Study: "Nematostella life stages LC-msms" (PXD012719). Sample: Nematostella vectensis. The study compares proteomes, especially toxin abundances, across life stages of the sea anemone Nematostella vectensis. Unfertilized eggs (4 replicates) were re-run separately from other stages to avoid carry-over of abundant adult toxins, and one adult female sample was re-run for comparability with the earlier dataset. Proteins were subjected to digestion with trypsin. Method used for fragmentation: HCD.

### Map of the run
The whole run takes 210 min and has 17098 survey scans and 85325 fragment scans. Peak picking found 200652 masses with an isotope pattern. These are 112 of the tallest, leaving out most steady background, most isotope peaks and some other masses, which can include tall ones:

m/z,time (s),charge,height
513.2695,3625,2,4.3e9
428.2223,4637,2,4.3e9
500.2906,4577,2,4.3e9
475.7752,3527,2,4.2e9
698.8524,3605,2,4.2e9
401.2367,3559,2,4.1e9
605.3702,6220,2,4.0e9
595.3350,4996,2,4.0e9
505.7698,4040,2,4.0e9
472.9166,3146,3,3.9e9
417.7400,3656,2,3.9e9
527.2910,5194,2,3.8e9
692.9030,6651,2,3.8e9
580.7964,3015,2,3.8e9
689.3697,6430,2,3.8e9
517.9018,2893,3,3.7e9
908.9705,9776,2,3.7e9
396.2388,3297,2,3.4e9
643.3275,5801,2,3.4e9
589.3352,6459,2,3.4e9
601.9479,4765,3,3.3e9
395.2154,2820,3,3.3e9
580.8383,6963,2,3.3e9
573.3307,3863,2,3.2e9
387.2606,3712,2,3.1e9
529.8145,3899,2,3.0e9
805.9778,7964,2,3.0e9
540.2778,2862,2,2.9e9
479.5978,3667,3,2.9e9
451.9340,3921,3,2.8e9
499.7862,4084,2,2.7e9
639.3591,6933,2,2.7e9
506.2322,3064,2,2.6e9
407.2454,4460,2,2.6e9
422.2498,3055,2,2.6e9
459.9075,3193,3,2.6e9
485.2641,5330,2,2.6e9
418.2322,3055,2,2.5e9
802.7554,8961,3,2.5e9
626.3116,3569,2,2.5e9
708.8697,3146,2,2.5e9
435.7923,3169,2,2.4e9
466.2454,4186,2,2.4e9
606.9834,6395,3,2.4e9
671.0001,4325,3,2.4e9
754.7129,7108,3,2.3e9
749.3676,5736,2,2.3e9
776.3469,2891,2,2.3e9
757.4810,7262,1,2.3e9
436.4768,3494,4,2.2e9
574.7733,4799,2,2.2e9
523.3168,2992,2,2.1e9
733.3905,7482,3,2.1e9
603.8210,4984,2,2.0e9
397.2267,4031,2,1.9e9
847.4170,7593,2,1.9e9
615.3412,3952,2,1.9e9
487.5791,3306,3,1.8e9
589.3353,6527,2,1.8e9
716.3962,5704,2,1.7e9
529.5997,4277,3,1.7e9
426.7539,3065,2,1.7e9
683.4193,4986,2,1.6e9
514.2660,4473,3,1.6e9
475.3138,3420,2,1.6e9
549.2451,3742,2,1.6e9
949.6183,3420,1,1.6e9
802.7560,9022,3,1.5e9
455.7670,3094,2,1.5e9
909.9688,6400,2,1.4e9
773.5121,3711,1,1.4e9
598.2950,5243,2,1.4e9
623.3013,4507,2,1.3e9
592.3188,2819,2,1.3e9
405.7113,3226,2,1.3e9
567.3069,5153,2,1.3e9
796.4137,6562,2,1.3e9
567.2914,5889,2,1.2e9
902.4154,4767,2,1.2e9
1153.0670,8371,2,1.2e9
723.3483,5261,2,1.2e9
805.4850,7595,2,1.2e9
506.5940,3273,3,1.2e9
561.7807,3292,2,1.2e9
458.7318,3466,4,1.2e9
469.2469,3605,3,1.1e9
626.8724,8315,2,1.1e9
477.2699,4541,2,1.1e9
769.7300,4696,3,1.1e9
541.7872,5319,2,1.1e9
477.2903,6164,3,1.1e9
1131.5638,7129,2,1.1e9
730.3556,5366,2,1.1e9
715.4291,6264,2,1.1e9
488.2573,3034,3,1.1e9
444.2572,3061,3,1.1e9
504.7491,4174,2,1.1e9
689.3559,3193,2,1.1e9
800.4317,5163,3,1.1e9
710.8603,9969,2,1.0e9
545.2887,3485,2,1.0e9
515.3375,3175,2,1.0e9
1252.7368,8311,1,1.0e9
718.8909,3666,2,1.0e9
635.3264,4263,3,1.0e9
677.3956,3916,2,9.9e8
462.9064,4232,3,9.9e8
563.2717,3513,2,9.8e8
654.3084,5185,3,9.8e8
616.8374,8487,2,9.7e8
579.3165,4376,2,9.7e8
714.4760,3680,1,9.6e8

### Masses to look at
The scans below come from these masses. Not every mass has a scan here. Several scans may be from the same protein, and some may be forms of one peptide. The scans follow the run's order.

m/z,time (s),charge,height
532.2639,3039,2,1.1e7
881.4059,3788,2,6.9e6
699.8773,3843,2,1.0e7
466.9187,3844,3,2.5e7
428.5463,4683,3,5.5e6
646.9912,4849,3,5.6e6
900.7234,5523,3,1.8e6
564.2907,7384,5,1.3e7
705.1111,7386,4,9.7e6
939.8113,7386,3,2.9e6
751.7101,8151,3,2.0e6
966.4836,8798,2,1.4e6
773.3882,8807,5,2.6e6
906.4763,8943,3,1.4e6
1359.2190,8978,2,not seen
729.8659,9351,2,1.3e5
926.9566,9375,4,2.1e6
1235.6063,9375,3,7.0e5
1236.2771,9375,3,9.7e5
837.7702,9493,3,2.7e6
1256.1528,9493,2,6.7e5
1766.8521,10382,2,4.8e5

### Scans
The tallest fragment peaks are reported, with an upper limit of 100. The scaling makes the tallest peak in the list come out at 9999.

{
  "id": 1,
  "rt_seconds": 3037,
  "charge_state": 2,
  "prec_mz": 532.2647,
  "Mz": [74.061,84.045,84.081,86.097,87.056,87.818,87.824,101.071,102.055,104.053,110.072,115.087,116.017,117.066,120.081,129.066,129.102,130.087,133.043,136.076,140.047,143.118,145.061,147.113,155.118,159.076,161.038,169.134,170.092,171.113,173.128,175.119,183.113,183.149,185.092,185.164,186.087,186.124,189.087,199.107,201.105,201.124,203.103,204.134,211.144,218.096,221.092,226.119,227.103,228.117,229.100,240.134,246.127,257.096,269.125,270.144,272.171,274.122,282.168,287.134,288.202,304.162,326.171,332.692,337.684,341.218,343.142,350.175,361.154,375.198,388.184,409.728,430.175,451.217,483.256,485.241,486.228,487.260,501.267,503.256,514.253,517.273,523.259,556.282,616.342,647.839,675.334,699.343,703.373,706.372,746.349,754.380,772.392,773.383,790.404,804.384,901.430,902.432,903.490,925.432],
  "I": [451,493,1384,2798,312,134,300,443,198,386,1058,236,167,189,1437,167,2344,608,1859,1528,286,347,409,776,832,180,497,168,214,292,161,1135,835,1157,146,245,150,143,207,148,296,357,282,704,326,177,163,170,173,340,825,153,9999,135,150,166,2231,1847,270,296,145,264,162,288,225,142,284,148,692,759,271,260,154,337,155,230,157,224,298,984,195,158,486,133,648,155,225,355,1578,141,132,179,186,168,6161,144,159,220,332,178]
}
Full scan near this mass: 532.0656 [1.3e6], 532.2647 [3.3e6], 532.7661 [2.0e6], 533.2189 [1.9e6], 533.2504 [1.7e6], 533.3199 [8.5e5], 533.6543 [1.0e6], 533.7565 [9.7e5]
Sequences that fit:
1. C[Carbamidomethyl]LSSLQAER - very high, 99%
Protein: 6-phosphogluconate dehydrogenase, decarboxylating (NEMVEDRAFT_v1g230495, A7SLT6)
Matched peaks:
  84.045 E-18 immonium
  86.097 L/I immonium
  101.071 Q immonium
  102.055 E immonium
  133.043 a1
  173.128 internal LS-28
  175.119 y1
  183.113 internal LS-18
  201.124 internal LS
  246.127 a2
  274.122 b2
  287.134 y2-17
  304.162 y2
  343.142 b3-18
  361.154 b3
  375.198 y3
  430.175 b4-18
  485.241 y4-18
  486.228 y4-17
  503.256 y4
  523.259 prec-18^2
  616.342 y5
  703.373 y6
  772.392 y7-18
  773.383 y7-17
  790.404 y7
  903.490 y8

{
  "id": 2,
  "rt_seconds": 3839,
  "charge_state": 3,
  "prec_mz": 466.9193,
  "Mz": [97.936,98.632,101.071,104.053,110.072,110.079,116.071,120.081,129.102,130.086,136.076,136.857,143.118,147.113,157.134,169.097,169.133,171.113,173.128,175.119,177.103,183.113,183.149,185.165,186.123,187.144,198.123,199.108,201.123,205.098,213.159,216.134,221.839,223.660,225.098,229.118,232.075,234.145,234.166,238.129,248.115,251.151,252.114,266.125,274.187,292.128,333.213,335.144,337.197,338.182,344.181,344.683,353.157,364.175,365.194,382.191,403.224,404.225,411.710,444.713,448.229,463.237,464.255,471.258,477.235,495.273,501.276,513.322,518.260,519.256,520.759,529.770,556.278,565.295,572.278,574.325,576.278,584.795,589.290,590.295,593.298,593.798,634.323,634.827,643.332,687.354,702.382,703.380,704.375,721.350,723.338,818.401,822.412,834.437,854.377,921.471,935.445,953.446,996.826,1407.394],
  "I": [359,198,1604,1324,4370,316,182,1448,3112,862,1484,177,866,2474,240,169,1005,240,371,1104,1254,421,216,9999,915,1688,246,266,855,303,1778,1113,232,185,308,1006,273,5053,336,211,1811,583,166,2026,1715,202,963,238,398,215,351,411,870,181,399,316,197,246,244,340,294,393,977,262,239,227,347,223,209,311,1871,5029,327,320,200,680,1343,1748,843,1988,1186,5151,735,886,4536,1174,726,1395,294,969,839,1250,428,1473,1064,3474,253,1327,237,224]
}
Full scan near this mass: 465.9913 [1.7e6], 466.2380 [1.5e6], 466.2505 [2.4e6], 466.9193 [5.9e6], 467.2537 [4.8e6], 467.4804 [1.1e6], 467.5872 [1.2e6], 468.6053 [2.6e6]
Sequences that fit:
1. IVGAHSLQEMVSK - very high, 99%
Protein: 6-phosphogluconate dehydrogenase, decarboxylating (NEMVEDRAFT_v1g230495, A7SLT6)
Matched peaks:
  101.071 Q immonium
  104.053 M immonium
  110.072 H immonium
  129.102 y1-18
  130.086 y1-17
  147.113 y1
  173.128 internal SL-28
  183.113 internal SL-18
  185.165 a2
  201.123 internal SL
  213.159 b2
  216.134 y2-18
  225.098 internal HS
  234.145 y2
  266.125 internal GAH
  333.213 y3
  338.182 internal HSL
  353.157 internal GAHS
  365.194 internal VGAH
  464.255 y4
  520.759 y9-18^2
  529.770 y9^2
  556.278 y10-18^2
  584.795 y11-18^2
  593.298 y5
  593.798 y11^2
  634.323 y12-18^2
  634.827 y12-18^2 isotope
  643.332 y12^2
  721.350 y6
  834.437 y7
  921.471 y8

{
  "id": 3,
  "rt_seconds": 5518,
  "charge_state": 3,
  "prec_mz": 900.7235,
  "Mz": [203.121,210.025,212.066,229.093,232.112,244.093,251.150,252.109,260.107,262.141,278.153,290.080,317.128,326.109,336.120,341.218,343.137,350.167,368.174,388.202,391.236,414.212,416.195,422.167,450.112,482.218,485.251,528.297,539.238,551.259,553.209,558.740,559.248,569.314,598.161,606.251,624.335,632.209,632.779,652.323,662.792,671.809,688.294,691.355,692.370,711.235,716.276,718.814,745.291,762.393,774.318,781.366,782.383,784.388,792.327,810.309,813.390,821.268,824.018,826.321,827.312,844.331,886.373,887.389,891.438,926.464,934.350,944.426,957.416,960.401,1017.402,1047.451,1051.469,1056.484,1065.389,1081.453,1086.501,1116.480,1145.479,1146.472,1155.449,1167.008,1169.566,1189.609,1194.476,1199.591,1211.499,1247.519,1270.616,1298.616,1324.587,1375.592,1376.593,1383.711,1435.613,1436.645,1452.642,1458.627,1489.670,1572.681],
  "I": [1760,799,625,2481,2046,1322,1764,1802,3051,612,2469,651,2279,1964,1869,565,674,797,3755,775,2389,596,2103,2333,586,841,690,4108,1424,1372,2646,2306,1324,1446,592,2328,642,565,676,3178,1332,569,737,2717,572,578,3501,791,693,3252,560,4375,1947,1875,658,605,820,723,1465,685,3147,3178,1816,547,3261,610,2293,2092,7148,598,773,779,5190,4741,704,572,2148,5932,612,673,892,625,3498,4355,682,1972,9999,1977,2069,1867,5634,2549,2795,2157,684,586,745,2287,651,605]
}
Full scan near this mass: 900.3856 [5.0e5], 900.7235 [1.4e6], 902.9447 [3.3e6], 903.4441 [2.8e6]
Sequences that fit:
1. MVHNGIEYGDMQLC[Carbamidomethyl]C[Carbamidomethyl]EAYHLMK selected as M+1 - high, 90%
Protein: 6-phosphogluconate dehydrogenase, decarboxylating (NEMVEDRAFT_v1g230495, A7SLT6)
Matched peaks:
  203.121 a2
  232.112 internal MQ-28
  251.150 internal HL
  252.109 internal HN
  260.107 internal MQ
  278.153 y2
  290.080 internal C[Carbamidomethyl]E
  336.120 internal YGD
  350.167 b3-18
  368.174 b3
  391.236 y3
  414.212 internal YHL
  450.112 internal C[Carbamidomethyl]C[Carbamidomethyl]E
  482.218 b4
  485.251 internal AYHL
  528.297 y4
  539.238 b5
  558.740 b10^2
  606.251 y9^2
  652.323 b6
  662.792 y10^2
  688.294 b12^2
  691.355 y5
  762.393 y6
  781.366 b7
  891.438 y7
  944.426 b8
  1051.469 y8
  1116.480 b10
  1194.476 y9-17
  1211.499 y9
  1247.519 b11
  1324.587 y10
  1375.592 b12
  1376.593 b12 isotope
  1435.613 y11-17
  1452.642 y11

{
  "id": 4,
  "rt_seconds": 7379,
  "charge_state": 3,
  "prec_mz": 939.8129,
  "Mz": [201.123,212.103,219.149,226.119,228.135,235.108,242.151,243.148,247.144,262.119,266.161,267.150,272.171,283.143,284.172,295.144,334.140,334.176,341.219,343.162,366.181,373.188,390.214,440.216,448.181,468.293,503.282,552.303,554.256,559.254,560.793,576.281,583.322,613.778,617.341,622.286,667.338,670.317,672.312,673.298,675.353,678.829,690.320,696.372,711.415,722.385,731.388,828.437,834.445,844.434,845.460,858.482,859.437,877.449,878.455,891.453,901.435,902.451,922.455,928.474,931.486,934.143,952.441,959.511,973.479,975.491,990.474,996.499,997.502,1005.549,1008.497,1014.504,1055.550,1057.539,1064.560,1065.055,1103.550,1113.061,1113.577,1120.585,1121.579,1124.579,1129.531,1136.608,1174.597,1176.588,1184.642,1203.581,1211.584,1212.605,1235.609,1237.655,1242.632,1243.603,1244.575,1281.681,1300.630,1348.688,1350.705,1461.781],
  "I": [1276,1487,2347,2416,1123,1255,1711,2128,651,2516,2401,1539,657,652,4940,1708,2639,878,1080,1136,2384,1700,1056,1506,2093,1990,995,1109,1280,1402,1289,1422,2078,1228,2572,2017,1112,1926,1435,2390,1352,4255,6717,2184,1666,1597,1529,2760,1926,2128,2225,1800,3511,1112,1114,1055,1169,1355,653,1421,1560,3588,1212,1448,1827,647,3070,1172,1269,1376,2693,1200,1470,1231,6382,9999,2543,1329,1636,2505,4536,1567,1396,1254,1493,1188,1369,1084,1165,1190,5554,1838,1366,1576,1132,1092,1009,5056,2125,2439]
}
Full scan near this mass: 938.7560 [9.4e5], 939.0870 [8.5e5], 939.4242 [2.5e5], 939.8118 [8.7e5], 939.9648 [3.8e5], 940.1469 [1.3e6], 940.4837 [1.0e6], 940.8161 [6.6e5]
Sequences that fit:
1. DAFNKNPNLDNLLLDDFFKDAIHK - very high, 99%
Protein: 6-phosphogluconate dehydrogenase, decarboxylating (NEMVEDRAFT_v1g230495, A7SLT6)
Matched peaks:
  212.103 internal NP
  228.135 internal NL
  262.119 internal FN
  266.161 y2-18
  267.150 y2-17
  284.172 y2
  295.144 internal FF
  334.140 b3
  341.219 internal NLL
  343.162 internal NLD
  390.214 internal FNK
  440.216 internal PNLD
  448.181 b4
  468.293 y4
  503.282 y8^2
  554.256 internal PNLDN
  559.254 b5-17
  560.793 y9^2
  576.281 b5
  583.322 y5
  613.778 b11-17^2
  622.286 b11^2
  667.338 internal PNLDNL
  670.317 b12-17^2
  672.312 b6-18
  673.298 b6-17
  678.829 b12^2
  690.320 b6
  711.415 y6
  722.385 y12-18^2
  731.388 y12^2
  858.482 y7
  902.451 y15^2
  934.143 prec-17^3
  996.499 b9-18
  997.502 b9-18 isotope
  1005.549 y8
  1014.504 b9
  1055.550 y18-18^2
  1064.560 y18^2
  1065.055 y18^2 isotope
  1103.550 y9-17
  1113.061 y19-17^2
  1120.585 y9
  1121.579 y19^2
  1129.531 b10
  1235.609 y10
  1242.632 y21^2
  1348.688 y11
  1461.781 y12

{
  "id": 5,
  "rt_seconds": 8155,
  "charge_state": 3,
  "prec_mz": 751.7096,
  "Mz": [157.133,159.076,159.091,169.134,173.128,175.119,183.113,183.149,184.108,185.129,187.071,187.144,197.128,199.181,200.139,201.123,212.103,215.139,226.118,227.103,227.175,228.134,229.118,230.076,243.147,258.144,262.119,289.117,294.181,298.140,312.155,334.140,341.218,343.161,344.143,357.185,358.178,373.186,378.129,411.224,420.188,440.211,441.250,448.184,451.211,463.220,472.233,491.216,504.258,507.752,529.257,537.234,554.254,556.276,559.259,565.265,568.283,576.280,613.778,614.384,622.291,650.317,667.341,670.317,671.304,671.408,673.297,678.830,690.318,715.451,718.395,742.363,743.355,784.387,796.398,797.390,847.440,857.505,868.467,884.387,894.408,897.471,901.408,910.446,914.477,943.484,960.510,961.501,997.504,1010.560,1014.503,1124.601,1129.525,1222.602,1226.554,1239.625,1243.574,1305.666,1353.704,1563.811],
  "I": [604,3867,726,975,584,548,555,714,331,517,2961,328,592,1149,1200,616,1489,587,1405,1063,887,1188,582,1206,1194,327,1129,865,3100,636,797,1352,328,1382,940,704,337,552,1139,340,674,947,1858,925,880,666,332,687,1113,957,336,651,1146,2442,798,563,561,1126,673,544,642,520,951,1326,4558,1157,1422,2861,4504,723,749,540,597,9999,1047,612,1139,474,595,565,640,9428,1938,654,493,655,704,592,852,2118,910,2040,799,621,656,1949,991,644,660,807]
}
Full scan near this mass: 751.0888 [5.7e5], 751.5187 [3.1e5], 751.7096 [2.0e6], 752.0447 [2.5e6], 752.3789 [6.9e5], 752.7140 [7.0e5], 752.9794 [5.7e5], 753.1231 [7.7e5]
Against scan 4, the neutral mass is about 564.31 Da lighter. The peaks in common include scan 4's b3, b4, b5, b6, b9, b10, b11^2 and b12^2. Moved by the same mass: scan 4's y8 to 441.250 (y3 here), y9 to 556.276 (y4 here), y10 to 671.304 (y5 here), y11 to 784.387 (y6 here), y12 to 897.471 (y7 here).
Sequences that fit:
1. DAFNKNPNLDNLLLDDFFK - very high, 99%
Protein: 6-phosphogluconate dehydrogenase, decarboxylating (NEMVEDRAFT_v1g230495, A7SLT6)
Matched peaks:
  159.076 a2
  184.108 internal NP-28
  187.071 b2
  199.181 internal LL-28
  200.139 internal NL-28
  201.123 internal LD-28
  212.103 internal NP
  227.175 internal LL
  228.134 internal NL
  229.118 internal LD
  230.076 internal DN
  243.147 internal NK
  262.119 internal FN
  294.181 y2
  334.140 b3
  341.218 internal NLL
  343.161 internal NLD
  344.143 internal LDD
  378.129 internal DDF
  420.188 a4
  440.211 internal PNLD
  441.250 y3
  448.184 b4
  451.211 b8^2
  491.216 internal LDDF
  504.258 internal FNKN
  507.752 b9^2
  554.254 internal PNLDN
  556.276 y4
  559.259 b5-17
  565.265 b10^2
  576.280 b5
  613.778 b11-17^2
  622.291 b11^2
  667.341 internal PNLDNL
  670.317 b12-17^2
  671.304 y5
  673.297 b6-17
  678.830 b12^2
  690.318 b6
  784.387 y6
  884.387 b8-17
  897.471 y7
  901.408 b8
  960.510 y16^2
  1010.560 y8
  1014.503 b9
  1124.601 y9
  1129.525 b10
  1222.602 y10-17
  1226.554 b11-17
  1239.625 y10
  1243.574 b11
  1563.811 y13

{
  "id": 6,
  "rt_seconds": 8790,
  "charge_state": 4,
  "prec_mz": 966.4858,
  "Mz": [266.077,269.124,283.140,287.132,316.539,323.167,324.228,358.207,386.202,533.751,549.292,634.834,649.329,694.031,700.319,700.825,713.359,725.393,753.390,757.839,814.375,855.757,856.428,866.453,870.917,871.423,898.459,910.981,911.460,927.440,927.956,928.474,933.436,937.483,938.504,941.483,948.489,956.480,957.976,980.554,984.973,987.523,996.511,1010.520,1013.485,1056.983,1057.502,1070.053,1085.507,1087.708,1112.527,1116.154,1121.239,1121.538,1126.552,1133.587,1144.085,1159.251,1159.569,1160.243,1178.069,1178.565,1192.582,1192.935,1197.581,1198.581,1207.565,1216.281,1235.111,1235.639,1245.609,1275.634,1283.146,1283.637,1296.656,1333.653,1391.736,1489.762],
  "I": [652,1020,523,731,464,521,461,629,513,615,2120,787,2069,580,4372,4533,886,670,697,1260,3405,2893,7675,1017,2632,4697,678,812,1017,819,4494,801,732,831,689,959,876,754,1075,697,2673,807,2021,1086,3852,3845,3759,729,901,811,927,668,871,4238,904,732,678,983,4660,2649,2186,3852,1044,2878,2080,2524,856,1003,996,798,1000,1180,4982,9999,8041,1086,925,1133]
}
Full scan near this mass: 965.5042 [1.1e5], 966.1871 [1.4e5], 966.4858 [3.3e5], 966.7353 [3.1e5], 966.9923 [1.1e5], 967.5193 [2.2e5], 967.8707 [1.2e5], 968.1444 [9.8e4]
Sequences that fit:
1. AGSAVDAFIDHLVPLLESGDIIIDGGNSEYKDSMRR selected as M+2 - high, 90%
Protein: 6-phosphogluconate dehydrogenase, decarboxylating (NEMVEDRAFT_v1g230495, A7SLT6)
Matched peaks:
  269.124 b4-18
  287.132 b4
  324.228 internal PLL
  358.207 a5
  386.202 b5
  533.751 b11-18^2
  549.292 y4
  700.319 y12^2
  700.825 y12^2 isotope
  757.839 y13^2
  814.375 y14^2
  855.757 y23^3
  870.917 y15^2
  871.423 y15^2 isotope
  937.483 y7-18
  984.973 y17^2
  1010.520 y27^3
  1013.485 y18^2
  1056.983 y19^2
  1112.527 y20-18^2
  1121.538 y20^2
  1159.251 y31^3
  1178.069 y21^2
  1178.565 y21^2 isotope
  1197.581 b12
  1198.581 b12 isotope
  1283.146 y23^2
  1283.637 y23^2 isotope
  1296.656 b13

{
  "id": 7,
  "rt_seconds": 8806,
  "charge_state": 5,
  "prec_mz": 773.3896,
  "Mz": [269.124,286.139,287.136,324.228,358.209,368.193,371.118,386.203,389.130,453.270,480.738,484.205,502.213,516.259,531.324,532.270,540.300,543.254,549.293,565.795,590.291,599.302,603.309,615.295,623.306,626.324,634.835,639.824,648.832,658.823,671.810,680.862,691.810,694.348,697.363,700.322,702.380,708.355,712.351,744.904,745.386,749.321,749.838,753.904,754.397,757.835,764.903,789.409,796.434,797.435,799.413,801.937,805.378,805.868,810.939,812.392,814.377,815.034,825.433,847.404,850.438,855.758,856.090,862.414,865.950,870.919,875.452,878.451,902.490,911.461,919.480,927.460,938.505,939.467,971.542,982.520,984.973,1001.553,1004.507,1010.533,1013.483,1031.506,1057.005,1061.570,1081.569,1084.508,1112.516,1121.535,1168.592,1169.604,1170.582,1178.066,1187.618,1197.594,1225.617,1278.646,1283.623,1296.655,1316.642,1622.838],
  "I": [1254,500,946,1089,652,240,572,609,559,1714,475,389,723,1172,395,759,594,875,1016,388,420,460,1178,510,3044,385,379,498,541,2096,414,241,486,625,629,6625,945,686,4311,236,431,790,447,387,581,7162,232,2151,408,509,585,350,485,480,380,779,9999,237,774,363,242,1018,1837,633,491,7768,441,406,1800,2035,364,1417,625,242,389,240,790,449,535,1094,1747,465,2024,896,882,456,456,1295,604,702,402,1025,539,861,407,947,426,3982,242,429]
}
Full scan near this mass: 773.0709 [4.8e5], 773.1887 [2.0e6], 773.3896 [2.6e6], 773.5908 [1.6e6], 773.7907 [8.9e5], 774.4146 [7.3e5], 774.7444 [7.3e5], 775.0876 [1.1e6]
Sequences that fit:
1. AGSAVDAFIDHLVPLLESGDIIIDGGNSEYKDSMRR selected as M+2 - very high, 99%
Protein: 6-phosphogluconate dehydrogenase, decarboxylating (NEMVEDRAFT_v1g230495, A7SLT6)
Matched peaks:
  269.124 b4-18
  286.139 internal AVD
  287.136 b4
  324.228 internal PLL
  358.209 a5
  368.193 b5-18
  386.203 b5
  389.130 internal ESGD
  453.270 internal PLLE
  532.270 y4-17
  540.300 internal PLLES
  543.254 y14^3
  549.293 y4
  590.291 b12-18^2
  599.302 b12^2
  639.824 b13-18^2
  648.832 b13^2
  671.810 y11^2
  691.810 y12-17^2
  697.363 b14^2
  700.322 y12^2
  744.904 b15-18^2
  749.321 y13-17^2
  753.904 b15^2
  757.835 y13^2
  805.378 y14-18^2
  805.868 y14-17^2
  814.377 y14^2
  855.758 y23^3
  856.090 y23^3 isotope
  862.414 y15-17^2
  865.950 b17-18^2
  870.919 y15^2
  927.460 y16^2
  984.973 y17^2
  1004.507 b20^2
  1013.483 y18^2
  1057.005 y19^2
  1084.508 b11
  1112.516 y20-18^2
  1121.535 y20^2
  1178.066 y21^2
  1197.594 b12
  1225.617 y22-18^2
  1278.646 b13-18
  1296.655 b13

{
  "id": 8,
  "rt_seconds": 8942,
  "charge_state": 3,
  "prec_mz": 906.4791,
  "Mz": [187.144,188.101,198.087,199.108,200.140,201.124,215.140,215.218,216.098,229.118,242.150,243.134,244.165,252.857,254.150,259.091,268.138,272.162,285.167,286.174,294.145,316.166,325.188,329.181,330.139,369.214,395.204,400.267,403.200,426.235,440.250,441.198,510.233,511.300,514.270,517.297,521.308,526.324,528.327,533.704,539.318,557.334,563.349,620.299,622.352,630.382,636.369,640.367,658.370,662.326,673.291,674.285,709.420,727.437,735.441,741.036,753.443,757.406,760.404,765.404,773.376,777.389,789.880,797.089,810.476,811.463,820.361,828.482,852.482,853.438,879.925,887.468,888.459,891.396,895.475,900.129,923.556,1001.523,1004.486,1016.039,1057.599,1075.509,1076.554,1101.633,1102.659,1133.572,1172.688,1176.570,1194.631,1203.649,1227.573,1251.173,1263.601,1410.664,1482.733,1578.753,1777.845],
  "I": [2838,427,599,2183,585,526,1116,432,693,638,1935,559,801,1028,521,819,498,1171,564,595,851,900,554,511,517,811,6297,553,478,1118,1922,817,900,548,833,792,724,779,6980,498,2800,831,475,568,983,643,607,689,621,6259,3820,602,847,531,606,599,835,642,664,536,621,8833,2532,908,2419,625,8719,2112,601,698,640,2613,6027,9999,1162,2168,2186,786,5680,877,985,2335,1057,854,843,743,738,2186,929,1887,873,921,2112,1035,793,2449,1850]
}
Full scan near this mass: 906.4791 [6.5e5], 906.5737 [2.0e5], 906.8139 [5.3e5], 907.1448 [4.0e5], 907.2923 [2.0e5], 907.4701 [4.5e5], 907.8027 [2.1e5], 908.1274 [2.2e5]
Sequences that fit:
1. TIATAVTLGIPTPAFSTALAFYDGYR - very high, 99%
Protein: 6-phosphogluconate dehydrogenase, decarboxylating (NEMVEDRAFT_v1g230495, A7SLT6)
Matched peaks:
  187.144 a2
  199.108 internal PT
  201.124 internal VT
  215.140 b2
  254.150 internal TAV-18
  272.162 internal TAV
  286.174 b3
  316.166 internal PAF
  369.214 b4-18
  395.204 y3
  403.200 internal PAFS
  440.250 b5-18
  510.233 y4
  539.318 b6-18
  557.334 b6
  630.382 a7
  640.367 b7-18
  658.370 b7
  673.291 y5
  753.443 b8-18
  789.880 y14^2
  810.476 b9-18
  820.361 y6
  828.482 b9
  879.925 y16-18^2
  891.396 y7
  923.556 b10-18
  1004.486 y8
  1075.509 y9
  1176.570 y10
  1263.601 y11
  1410.664 y12
  1578.753 y14

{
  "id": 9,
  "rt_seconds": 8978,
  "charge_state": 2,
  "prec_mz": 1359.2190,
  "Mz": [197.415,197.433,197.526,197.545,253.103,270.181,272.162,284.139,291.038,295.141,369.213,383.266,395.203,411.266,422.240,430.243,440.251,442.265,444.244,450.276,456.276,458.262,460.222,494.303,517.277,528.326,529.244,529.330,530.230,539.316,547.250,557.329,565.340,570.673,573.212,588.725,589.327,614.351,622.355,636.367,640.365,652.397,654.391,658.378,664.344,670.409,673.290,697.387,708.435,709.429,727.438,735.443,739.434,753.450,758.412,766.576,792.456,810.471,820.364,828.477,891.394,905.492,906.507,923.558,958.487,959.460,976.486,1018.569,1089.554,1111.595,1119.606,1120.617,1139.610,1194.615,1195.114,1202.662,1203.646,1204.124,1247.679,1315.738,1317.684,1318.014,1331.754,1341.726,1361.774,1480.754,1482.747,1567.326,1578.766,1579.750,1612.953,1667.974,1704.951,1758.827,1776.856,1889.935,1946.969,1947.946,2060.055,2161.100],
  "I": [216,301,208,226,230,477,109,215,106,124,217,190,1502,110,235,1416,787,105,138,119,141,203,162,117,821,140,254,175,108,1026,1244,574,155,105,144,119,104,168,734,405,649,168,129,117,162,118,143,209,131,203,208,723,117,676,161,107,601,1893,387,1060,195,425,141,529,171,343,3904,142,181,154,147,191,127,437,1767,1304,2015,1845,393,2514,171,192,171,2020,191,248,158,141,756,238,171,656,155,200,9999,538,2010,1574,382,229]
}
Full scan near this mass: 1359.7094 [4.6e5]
Same neutral mass as scan 8, at another charge. Recurring here: that scan's b6, b7, b9, y3, y5, y6, y7 and y14.
Sequences that fit:
1. TIATAVTLGIPTPAFSTALAFYDGYR - high, 90%
Protein: 6-phosphogluconate dehydrogenase, decarboxylating (NEMVEDRAFT_v1g230495, A7SLT6)
Matched peaks:
  272.162 internal TAV
  369.213 b4-18
  395.203 y3
  440.251 b5-18
  458.262 b5
  539.316 b6-18
  557.329 b6
  640.365 b7-18
  658.378 b7
  673.290 y5
  753.450 b8-18
  810.471 b9-18
  820.364 y6
  828.477 b9
  891.394 y7
  923.558 b10-18
  1578.766 y14
  1758.827 y16-18
  1776.856 y16
  1889.935 y17
  1946.969 y18
  2060.055 y19
  2161.100 y20

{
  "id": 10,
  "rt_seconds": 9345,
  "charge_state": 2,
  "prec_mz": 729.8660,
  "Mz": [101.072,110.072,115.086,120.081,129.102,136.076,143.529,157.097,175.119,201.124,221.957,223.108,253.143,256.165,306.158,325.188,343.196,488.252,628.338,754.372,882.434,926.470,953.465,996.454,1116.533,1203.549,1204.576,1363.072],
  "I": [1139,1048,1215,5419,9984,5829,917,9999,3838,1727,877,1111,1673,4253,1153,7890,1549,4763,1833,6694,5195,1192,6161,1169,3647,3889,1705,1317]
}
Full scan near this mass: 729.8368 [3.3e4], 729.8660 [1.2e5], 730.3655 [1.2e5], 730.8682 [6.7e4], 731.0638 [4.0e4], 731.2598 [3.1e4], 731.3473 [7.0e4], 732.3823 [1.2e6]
Sequences that fit:
1. [Carbamyl]-IVSYAQGFMLMR - high, 90%
Protein: 6-phosphogluconate dehydrogenase, decarboxylating (NEMVEDRAFT_v1g230495, A7SLT6)
Matched peaks:
  101.072 Q immonium
  120.081 F immonium
  129.102 a1
  136.076 Y immonium
  157.097 b1
  175.119 y1
  256.165 b2
  306.158 y2
  325.188 b3-18
  343.196 b3
  488.252 b4-18
  754.372 y6
  882.434 y7
  953.465 y8
  1116.533 y9
  1203.549 y10

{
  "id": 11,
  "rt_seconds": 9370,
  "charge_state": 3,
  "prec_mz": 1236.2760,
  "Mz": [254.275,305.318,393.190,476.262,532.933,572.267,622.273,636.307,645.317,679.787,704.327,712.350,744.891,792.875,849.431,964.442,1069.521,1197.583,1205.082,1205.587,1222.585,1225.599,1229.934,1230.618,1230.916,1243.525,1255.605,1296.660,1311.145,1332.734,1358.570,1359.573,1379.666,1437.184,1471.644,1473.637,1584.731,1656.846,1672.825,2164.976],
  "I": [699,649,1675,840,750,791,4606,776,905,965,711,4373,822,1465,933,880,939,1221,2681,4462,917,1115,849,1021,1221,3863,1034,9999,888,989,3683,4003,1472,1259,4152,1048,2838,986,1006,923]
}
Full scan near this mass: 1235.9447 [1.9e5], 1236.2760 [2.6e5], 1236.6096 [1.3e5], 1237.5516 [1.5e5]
Sequences that fit:
1. AGSAVDAFIDHLVPLLESGDIIIDGGNSEYKDSMR selected as M+2 - high, 90%
Protein: 6-phosphogluconate dehydrogenase, decarboxylating (NEMVEDRAFT_v1g230495, A7SLT6)
Matched peaks:
  393.190 y3
  572.267 b7
  622.273 y11^2
  636.307 y5
  679.787 y12^2
  744.891 b15-18^2
  792.875 y14^2
  1197.583 b12
  1205.082 y22^2
  1205.587 y22^2 isotope
  1229.934 prec-17^3
  1243.525 y11
  1296.660 b13
  1311.145 y24^2
  1358.570 y12
  1359.573 y12 isotope
  1379.666 y25^2
  1437.184 y26^2
  1471.644 y13
  1584.731 y14
  1656.846 b32^2

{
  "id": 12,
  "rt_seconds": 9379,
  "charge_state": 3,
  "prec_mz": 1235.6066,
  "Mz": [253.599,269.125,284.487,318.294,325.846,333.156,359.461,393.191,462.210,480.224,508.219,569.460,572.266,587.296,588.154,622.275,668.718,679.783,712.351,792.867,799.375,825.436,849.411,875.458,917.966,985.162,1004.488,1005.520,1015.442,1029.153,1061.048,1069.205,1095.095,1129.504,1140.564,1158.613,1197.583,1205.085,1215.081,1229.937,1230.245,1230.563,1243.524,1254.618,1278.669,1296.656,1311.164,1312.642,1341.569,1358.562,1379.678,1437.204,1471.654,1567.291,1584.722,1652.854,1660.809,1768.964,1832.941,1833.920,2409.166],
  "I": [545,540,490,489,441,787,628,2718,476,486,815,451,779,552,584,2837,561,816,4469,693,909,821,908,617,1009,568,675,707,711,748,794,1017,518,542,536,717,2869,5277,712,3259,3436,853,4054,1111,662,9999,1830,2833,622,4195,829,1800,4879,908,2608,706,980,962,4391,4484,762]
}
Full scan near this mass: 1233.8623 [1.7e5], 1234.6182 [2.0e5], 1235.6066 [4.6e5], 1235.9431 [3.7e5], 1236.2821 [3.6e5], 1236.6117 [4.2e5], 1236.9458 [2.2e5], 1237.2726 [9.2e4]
Sequences that fit:
1. AGSAVDAFIDHLVPLLESGDIIIDGGNSEYKDSMR - high, 90%
Protein: 6-phosphogluconate dehydrogenase, decarboxylating (NEMVEDRAFT_v1g230495, A7SLT6)
Matched peaks:
  269.125 b4-18
  393.191 y3
  508.219 y4
  572.266 b7
  622.275 y11^2
  679.783 y12^2
  792.867 y14^2
  799.375 y6
  849.411 y15^2
  1004.488 b20^2
  1015.442 y8
  1061.048 b21^2
  1129.504 y9
  1197.583 b12
  1205.085 y22^2
  1229.937 prec-17^3
  1243.524 y11
  1254.618 y23^2
  1278.669 b13-18
  1296.656 b13
  1311.164 y24^2
  1358.562 y12
  1379.678 y25^2
  1437.204 y26^2
  1471.654 y13
  1567.291 y28^2
  1584.722 y14
  2409.166 y22

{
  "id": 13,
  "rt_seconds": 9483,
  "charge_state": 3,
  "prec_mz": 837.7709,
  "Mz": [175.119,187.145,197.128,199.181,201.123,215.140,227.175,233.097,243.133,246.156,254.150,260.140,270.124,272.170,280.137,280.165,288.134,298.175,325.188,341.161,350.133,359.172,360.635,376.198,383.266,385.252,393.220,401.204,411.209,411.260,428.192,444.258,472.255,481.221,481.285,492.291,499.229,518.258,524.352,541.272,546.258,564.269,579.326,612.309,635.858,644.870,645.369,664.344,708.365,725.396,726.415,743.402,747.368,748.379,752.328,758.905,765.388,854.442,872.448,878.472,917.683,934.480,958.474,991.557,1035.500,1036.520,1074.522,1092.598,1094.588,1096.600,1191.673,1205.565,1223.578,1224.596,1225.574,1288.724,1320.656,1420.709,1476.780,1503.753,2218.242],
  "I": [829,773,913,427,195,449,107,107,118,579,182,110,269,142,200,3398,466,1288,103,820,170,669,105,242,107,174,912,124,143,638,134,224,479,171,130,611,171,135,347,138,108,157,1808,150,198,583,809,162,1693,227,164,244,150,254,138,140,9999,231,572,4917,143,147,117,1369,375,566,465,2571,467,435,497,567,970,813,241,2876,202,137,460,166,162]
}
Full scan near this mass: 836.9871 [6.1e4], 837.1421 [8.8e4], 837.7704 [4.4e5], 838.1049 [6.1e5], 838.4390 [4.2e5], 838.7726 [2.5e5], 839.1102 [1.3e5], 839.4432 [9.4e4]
Sequences that fit:
1. WTAISALEYGMPVTLIGESVFAR - very high, 99%
Protein: 6-phosphogluconate dehydrogenase, decarboxylating (NEMVEDRAFT_v1g230495, A7SLT6)
Matched peaks:
  175.119 y1
  187.145 internal TL-28
  197.128 internal PV
  199.181 internal LI-28
  201.123 internal IS
  215.140 internal TL
  227.175 internal LI
  243.133 internal LE
  246.156 y2
  260.140 a2
  270.124 b2-18
  280.165 internal PVT-18
  288.134 b2
  298.175 internal PVT
  341.161 b3-18
  350.133 internal EYG
  359.172 b3
  376.198 y3-17
  393.220 y3
  401.204 internal SALE
  411.260 internal PVTL
  444.258 a4
  472.255 b4
  492.291 y4
  541.272 b5-18
  579.326 y5
  612.309 b6-18
  635.858 y12-18^2
  644.870 y12^2
  645.369 y12^2 isotope
  708.365 y6
  725.396 b7-18
  743.402 b7
  747.368 y7-18
  765.388 y7
  854.442 b8-18
  872.448 b8
  878.472 y8
  991.557 y9
  1074.522 b10-18
  1092.598 y10
  1191.673 y11
  1205.565 b11-18
  1223.578 b11
  1288.724 y12
  1476.780 y14

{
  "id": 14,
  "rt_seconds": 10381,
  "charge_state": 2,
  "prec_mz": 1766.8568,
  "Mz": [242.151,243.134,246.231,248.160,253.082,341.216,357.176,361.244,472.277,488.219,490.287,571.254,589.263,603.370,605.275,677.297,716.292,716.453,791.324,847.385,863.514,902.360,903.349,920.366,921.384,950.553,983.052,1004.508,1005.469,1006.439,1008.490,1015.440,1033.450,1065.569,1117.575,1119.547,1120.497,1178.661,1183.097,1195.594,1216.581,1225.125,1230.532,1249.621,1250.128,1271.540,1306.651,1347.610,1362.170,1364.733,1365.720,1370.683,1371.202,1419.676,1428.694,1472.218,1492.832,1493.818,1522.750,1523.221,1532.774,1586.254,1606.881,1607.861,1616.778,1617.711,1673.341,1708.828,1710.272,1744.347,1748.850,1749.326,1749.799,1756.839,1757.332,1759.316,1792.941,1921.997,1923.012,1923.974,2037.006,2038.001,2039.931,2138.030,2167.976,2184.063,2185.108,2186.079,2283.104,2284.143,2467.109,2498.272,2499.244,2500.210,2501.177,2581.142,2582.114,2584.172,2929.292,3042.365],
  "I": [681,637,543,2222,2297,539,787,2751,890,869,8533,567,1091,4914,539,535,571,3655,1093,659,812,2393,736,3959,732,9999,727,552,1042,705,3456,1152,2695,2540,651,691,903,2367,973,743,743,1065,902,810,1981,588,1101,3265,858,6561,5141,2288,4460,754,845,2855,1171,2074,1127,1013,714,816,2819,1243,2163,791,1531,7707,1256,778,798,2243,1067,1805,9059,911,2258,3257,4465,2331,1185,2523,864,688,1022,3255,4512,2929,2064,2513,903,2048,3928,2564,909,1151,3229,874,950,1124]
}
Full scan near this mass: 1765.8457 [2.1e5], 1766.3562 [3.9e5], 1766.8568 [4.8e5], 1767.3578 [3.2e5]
Sequences that fit:
1. DALGMTSDEISQVFDEWN[Deamidated]KGELDSFLIEITK selected as M+1 - high, 85%
Protein: 6-phosphogluconate dehydrogenase, decarboxylating (NEMVEDRAFT_v1g230495, A7SLT6)
Matched peaks:
  242.151 internal ALG
  243.134 internal EI
  248.160 y2
  357.176 b4
  361.244 y3
  472.277 y4-18
  488.219 b5
  490.287 y4
  571.254 b6-18
  589.263 b6
  603.370 y5
  716.453 y6
  791.324 b8
  863.514 y7
  902.360 b9-18
  920.366 b9
  950.553 y8
  1015.440 b10-18
  1033.450 b10
  1065.569 y9
  1120.497 b11
  1178.661 y10
  1230.532 b12-18
  1250.128 y21^2
  1306.651 y22^2
  1347.610 b13
  1362.170 y23-18^2
  1364.733 y12
  1371.202 y23^2
  1419.676 y24-18^2
  1428.694 y24^2
  1472.218 y25^2
  1492.832 y13
  1522.750 y26^2
  1607.861 y14
  1616.778 y28^2
  1673.341 y29^2
  1708.828 y30^2
  1757.332 prec-18^2
  1923.012 y16
  2038.001 y17
  2167.976 b19
  2185.108 y18
  2284.143 y19
  2467.109 b22
  2499.244 y21
  2582.114 b23
  2929.292 b26
  3042.365 b27

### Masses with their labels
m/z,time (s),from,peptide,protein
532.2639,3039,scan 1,C[Carbamidomethyl]LSSLQAER,"6-phosphogluconate dehydrogenase, decarboxylating (A7SLT6)"
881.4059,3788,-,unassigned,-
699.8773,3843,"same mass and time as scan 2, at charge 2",IVGAHSLQEMVSK,"6-phosphogluconate dehydrogenase, decarboxylating (A7SLT6)"
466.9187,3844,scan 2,IVGAHSLQEMVSK,"6-phosphogluconate dehydrogenase, decarboxylating (A7SLT6)"
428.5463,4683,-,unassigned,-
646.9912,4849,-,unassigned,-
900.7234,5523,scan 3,MVHNGIEYGDMQLC[Carbamidomethyl]C[Carbamidomethyl]EAYHLMK selected as M+1,"6-phosphogluconate dehydrogenase, decarboxylating (A7SLT6)"
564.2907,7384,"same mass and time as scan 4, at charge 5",DAFNKNPNLDNLLLDDFFKDAIHK,"6-phosphogluconate dehydrogenase, decarboxylating (A7SLT6)"
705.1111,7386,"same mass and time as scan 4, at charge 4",DAFNKNPNLDNLLLDDFFKDAIHK,"6-phosphogluconate dehydrogenase, decarboxylating (A7SLT6)"
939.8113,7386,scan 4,DAFNKNPNLDNLLLDDFFKDAIHK,"6-phosphogluconate dehydrogenase, decarboxylating (A7SLT6)"
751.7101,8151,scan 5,DAFNKNPNLDNLLLDDFFK,"6-phosphogluconate dehydrogenase, decarboxylating (A7SLT6)"
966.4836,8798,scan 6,AGSAVDAFIDHLVPLLESGDIIIDGGNSEYKDSMRR selected as M+2,"6-phosphogluconate dehydrogenase, decarboxylating (A7SLT6)"
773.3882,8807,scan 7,AGSAVDAFIDHLVPLLESGDIIIDGGNSEYKDSMRR selected as M+2,"6-phosphogluconate dehydrogenase, decarboxylating (A7SLT6)"
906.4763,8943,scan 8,TIATAVTLGIPTPAFSTALAFYDGYR,"6-phosphogluconate dehydrogenase, decarboxylating (A7SLT6)"
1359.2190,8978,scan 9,TIATAVTLGIPTPAFSTALAFYDGYR,"6-phosphogluconate dehydrogenase, decarboxylating (A7SLT6)"
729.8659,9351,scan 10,[Carbamyl]-IVSYAQGFMLMR,"6-phosphogluconate dehydrogenase, decarboxylating (A7SLT6)"
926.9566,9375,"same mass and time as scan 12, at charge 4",AGSAVDAFIDHLVPLLESGDIIIDGGNSEYKDSMR,"6-phosphogluconate dehydrogenase, decarboxylating (A7SLT6)"
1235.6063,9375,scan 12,AGSAVDAFIDHLVPLLESGDIIIDGGNSEYKDSMR,"6-phosphogluconate dehydrogenase, decarboxylating (A7SLT6)"
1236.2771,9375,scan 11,AGSAVDAFIDHLVPLLESGDIIIDGGNSEYKDSMR selected as M+2,"6-phosphogluconate dehydrogenase, decarboxylating (A7SLT6)"
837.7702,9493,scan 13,WTAISALEYGMPVTLIGESVFAR,"6-phosphogluconate dehydrogenase, decarboxylating (A7SLT6)"
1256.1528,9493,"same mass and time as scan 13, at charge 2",WTAISALEYGMPVTLIGESVFAR,"6-phosphogluconate dehydrogenase, decarboxylating (A7SLT6)"
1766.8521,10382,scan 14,DALGMTSDEISQVFDEWN[Deamidated]KGELDSFLIEITK selected as M+1,"6-phosphogluconate dehydrogenase, decarboxylating (A7SLT6)"

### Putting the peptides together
- Scans 1, 2, 3, 4, 5, 6, 7, 8, 9, 10, 11, 12, 13 and 14: 11 peptides of 6-phosphogluconate dehydrogenase, decarboxylating (NEMVEDRAFT_v1g230495, A7SLT6). These scans cover residues 54-66, 79-114, 186-238, 267-298, 333-344, 379-402 and 410-435 of its 484 residues.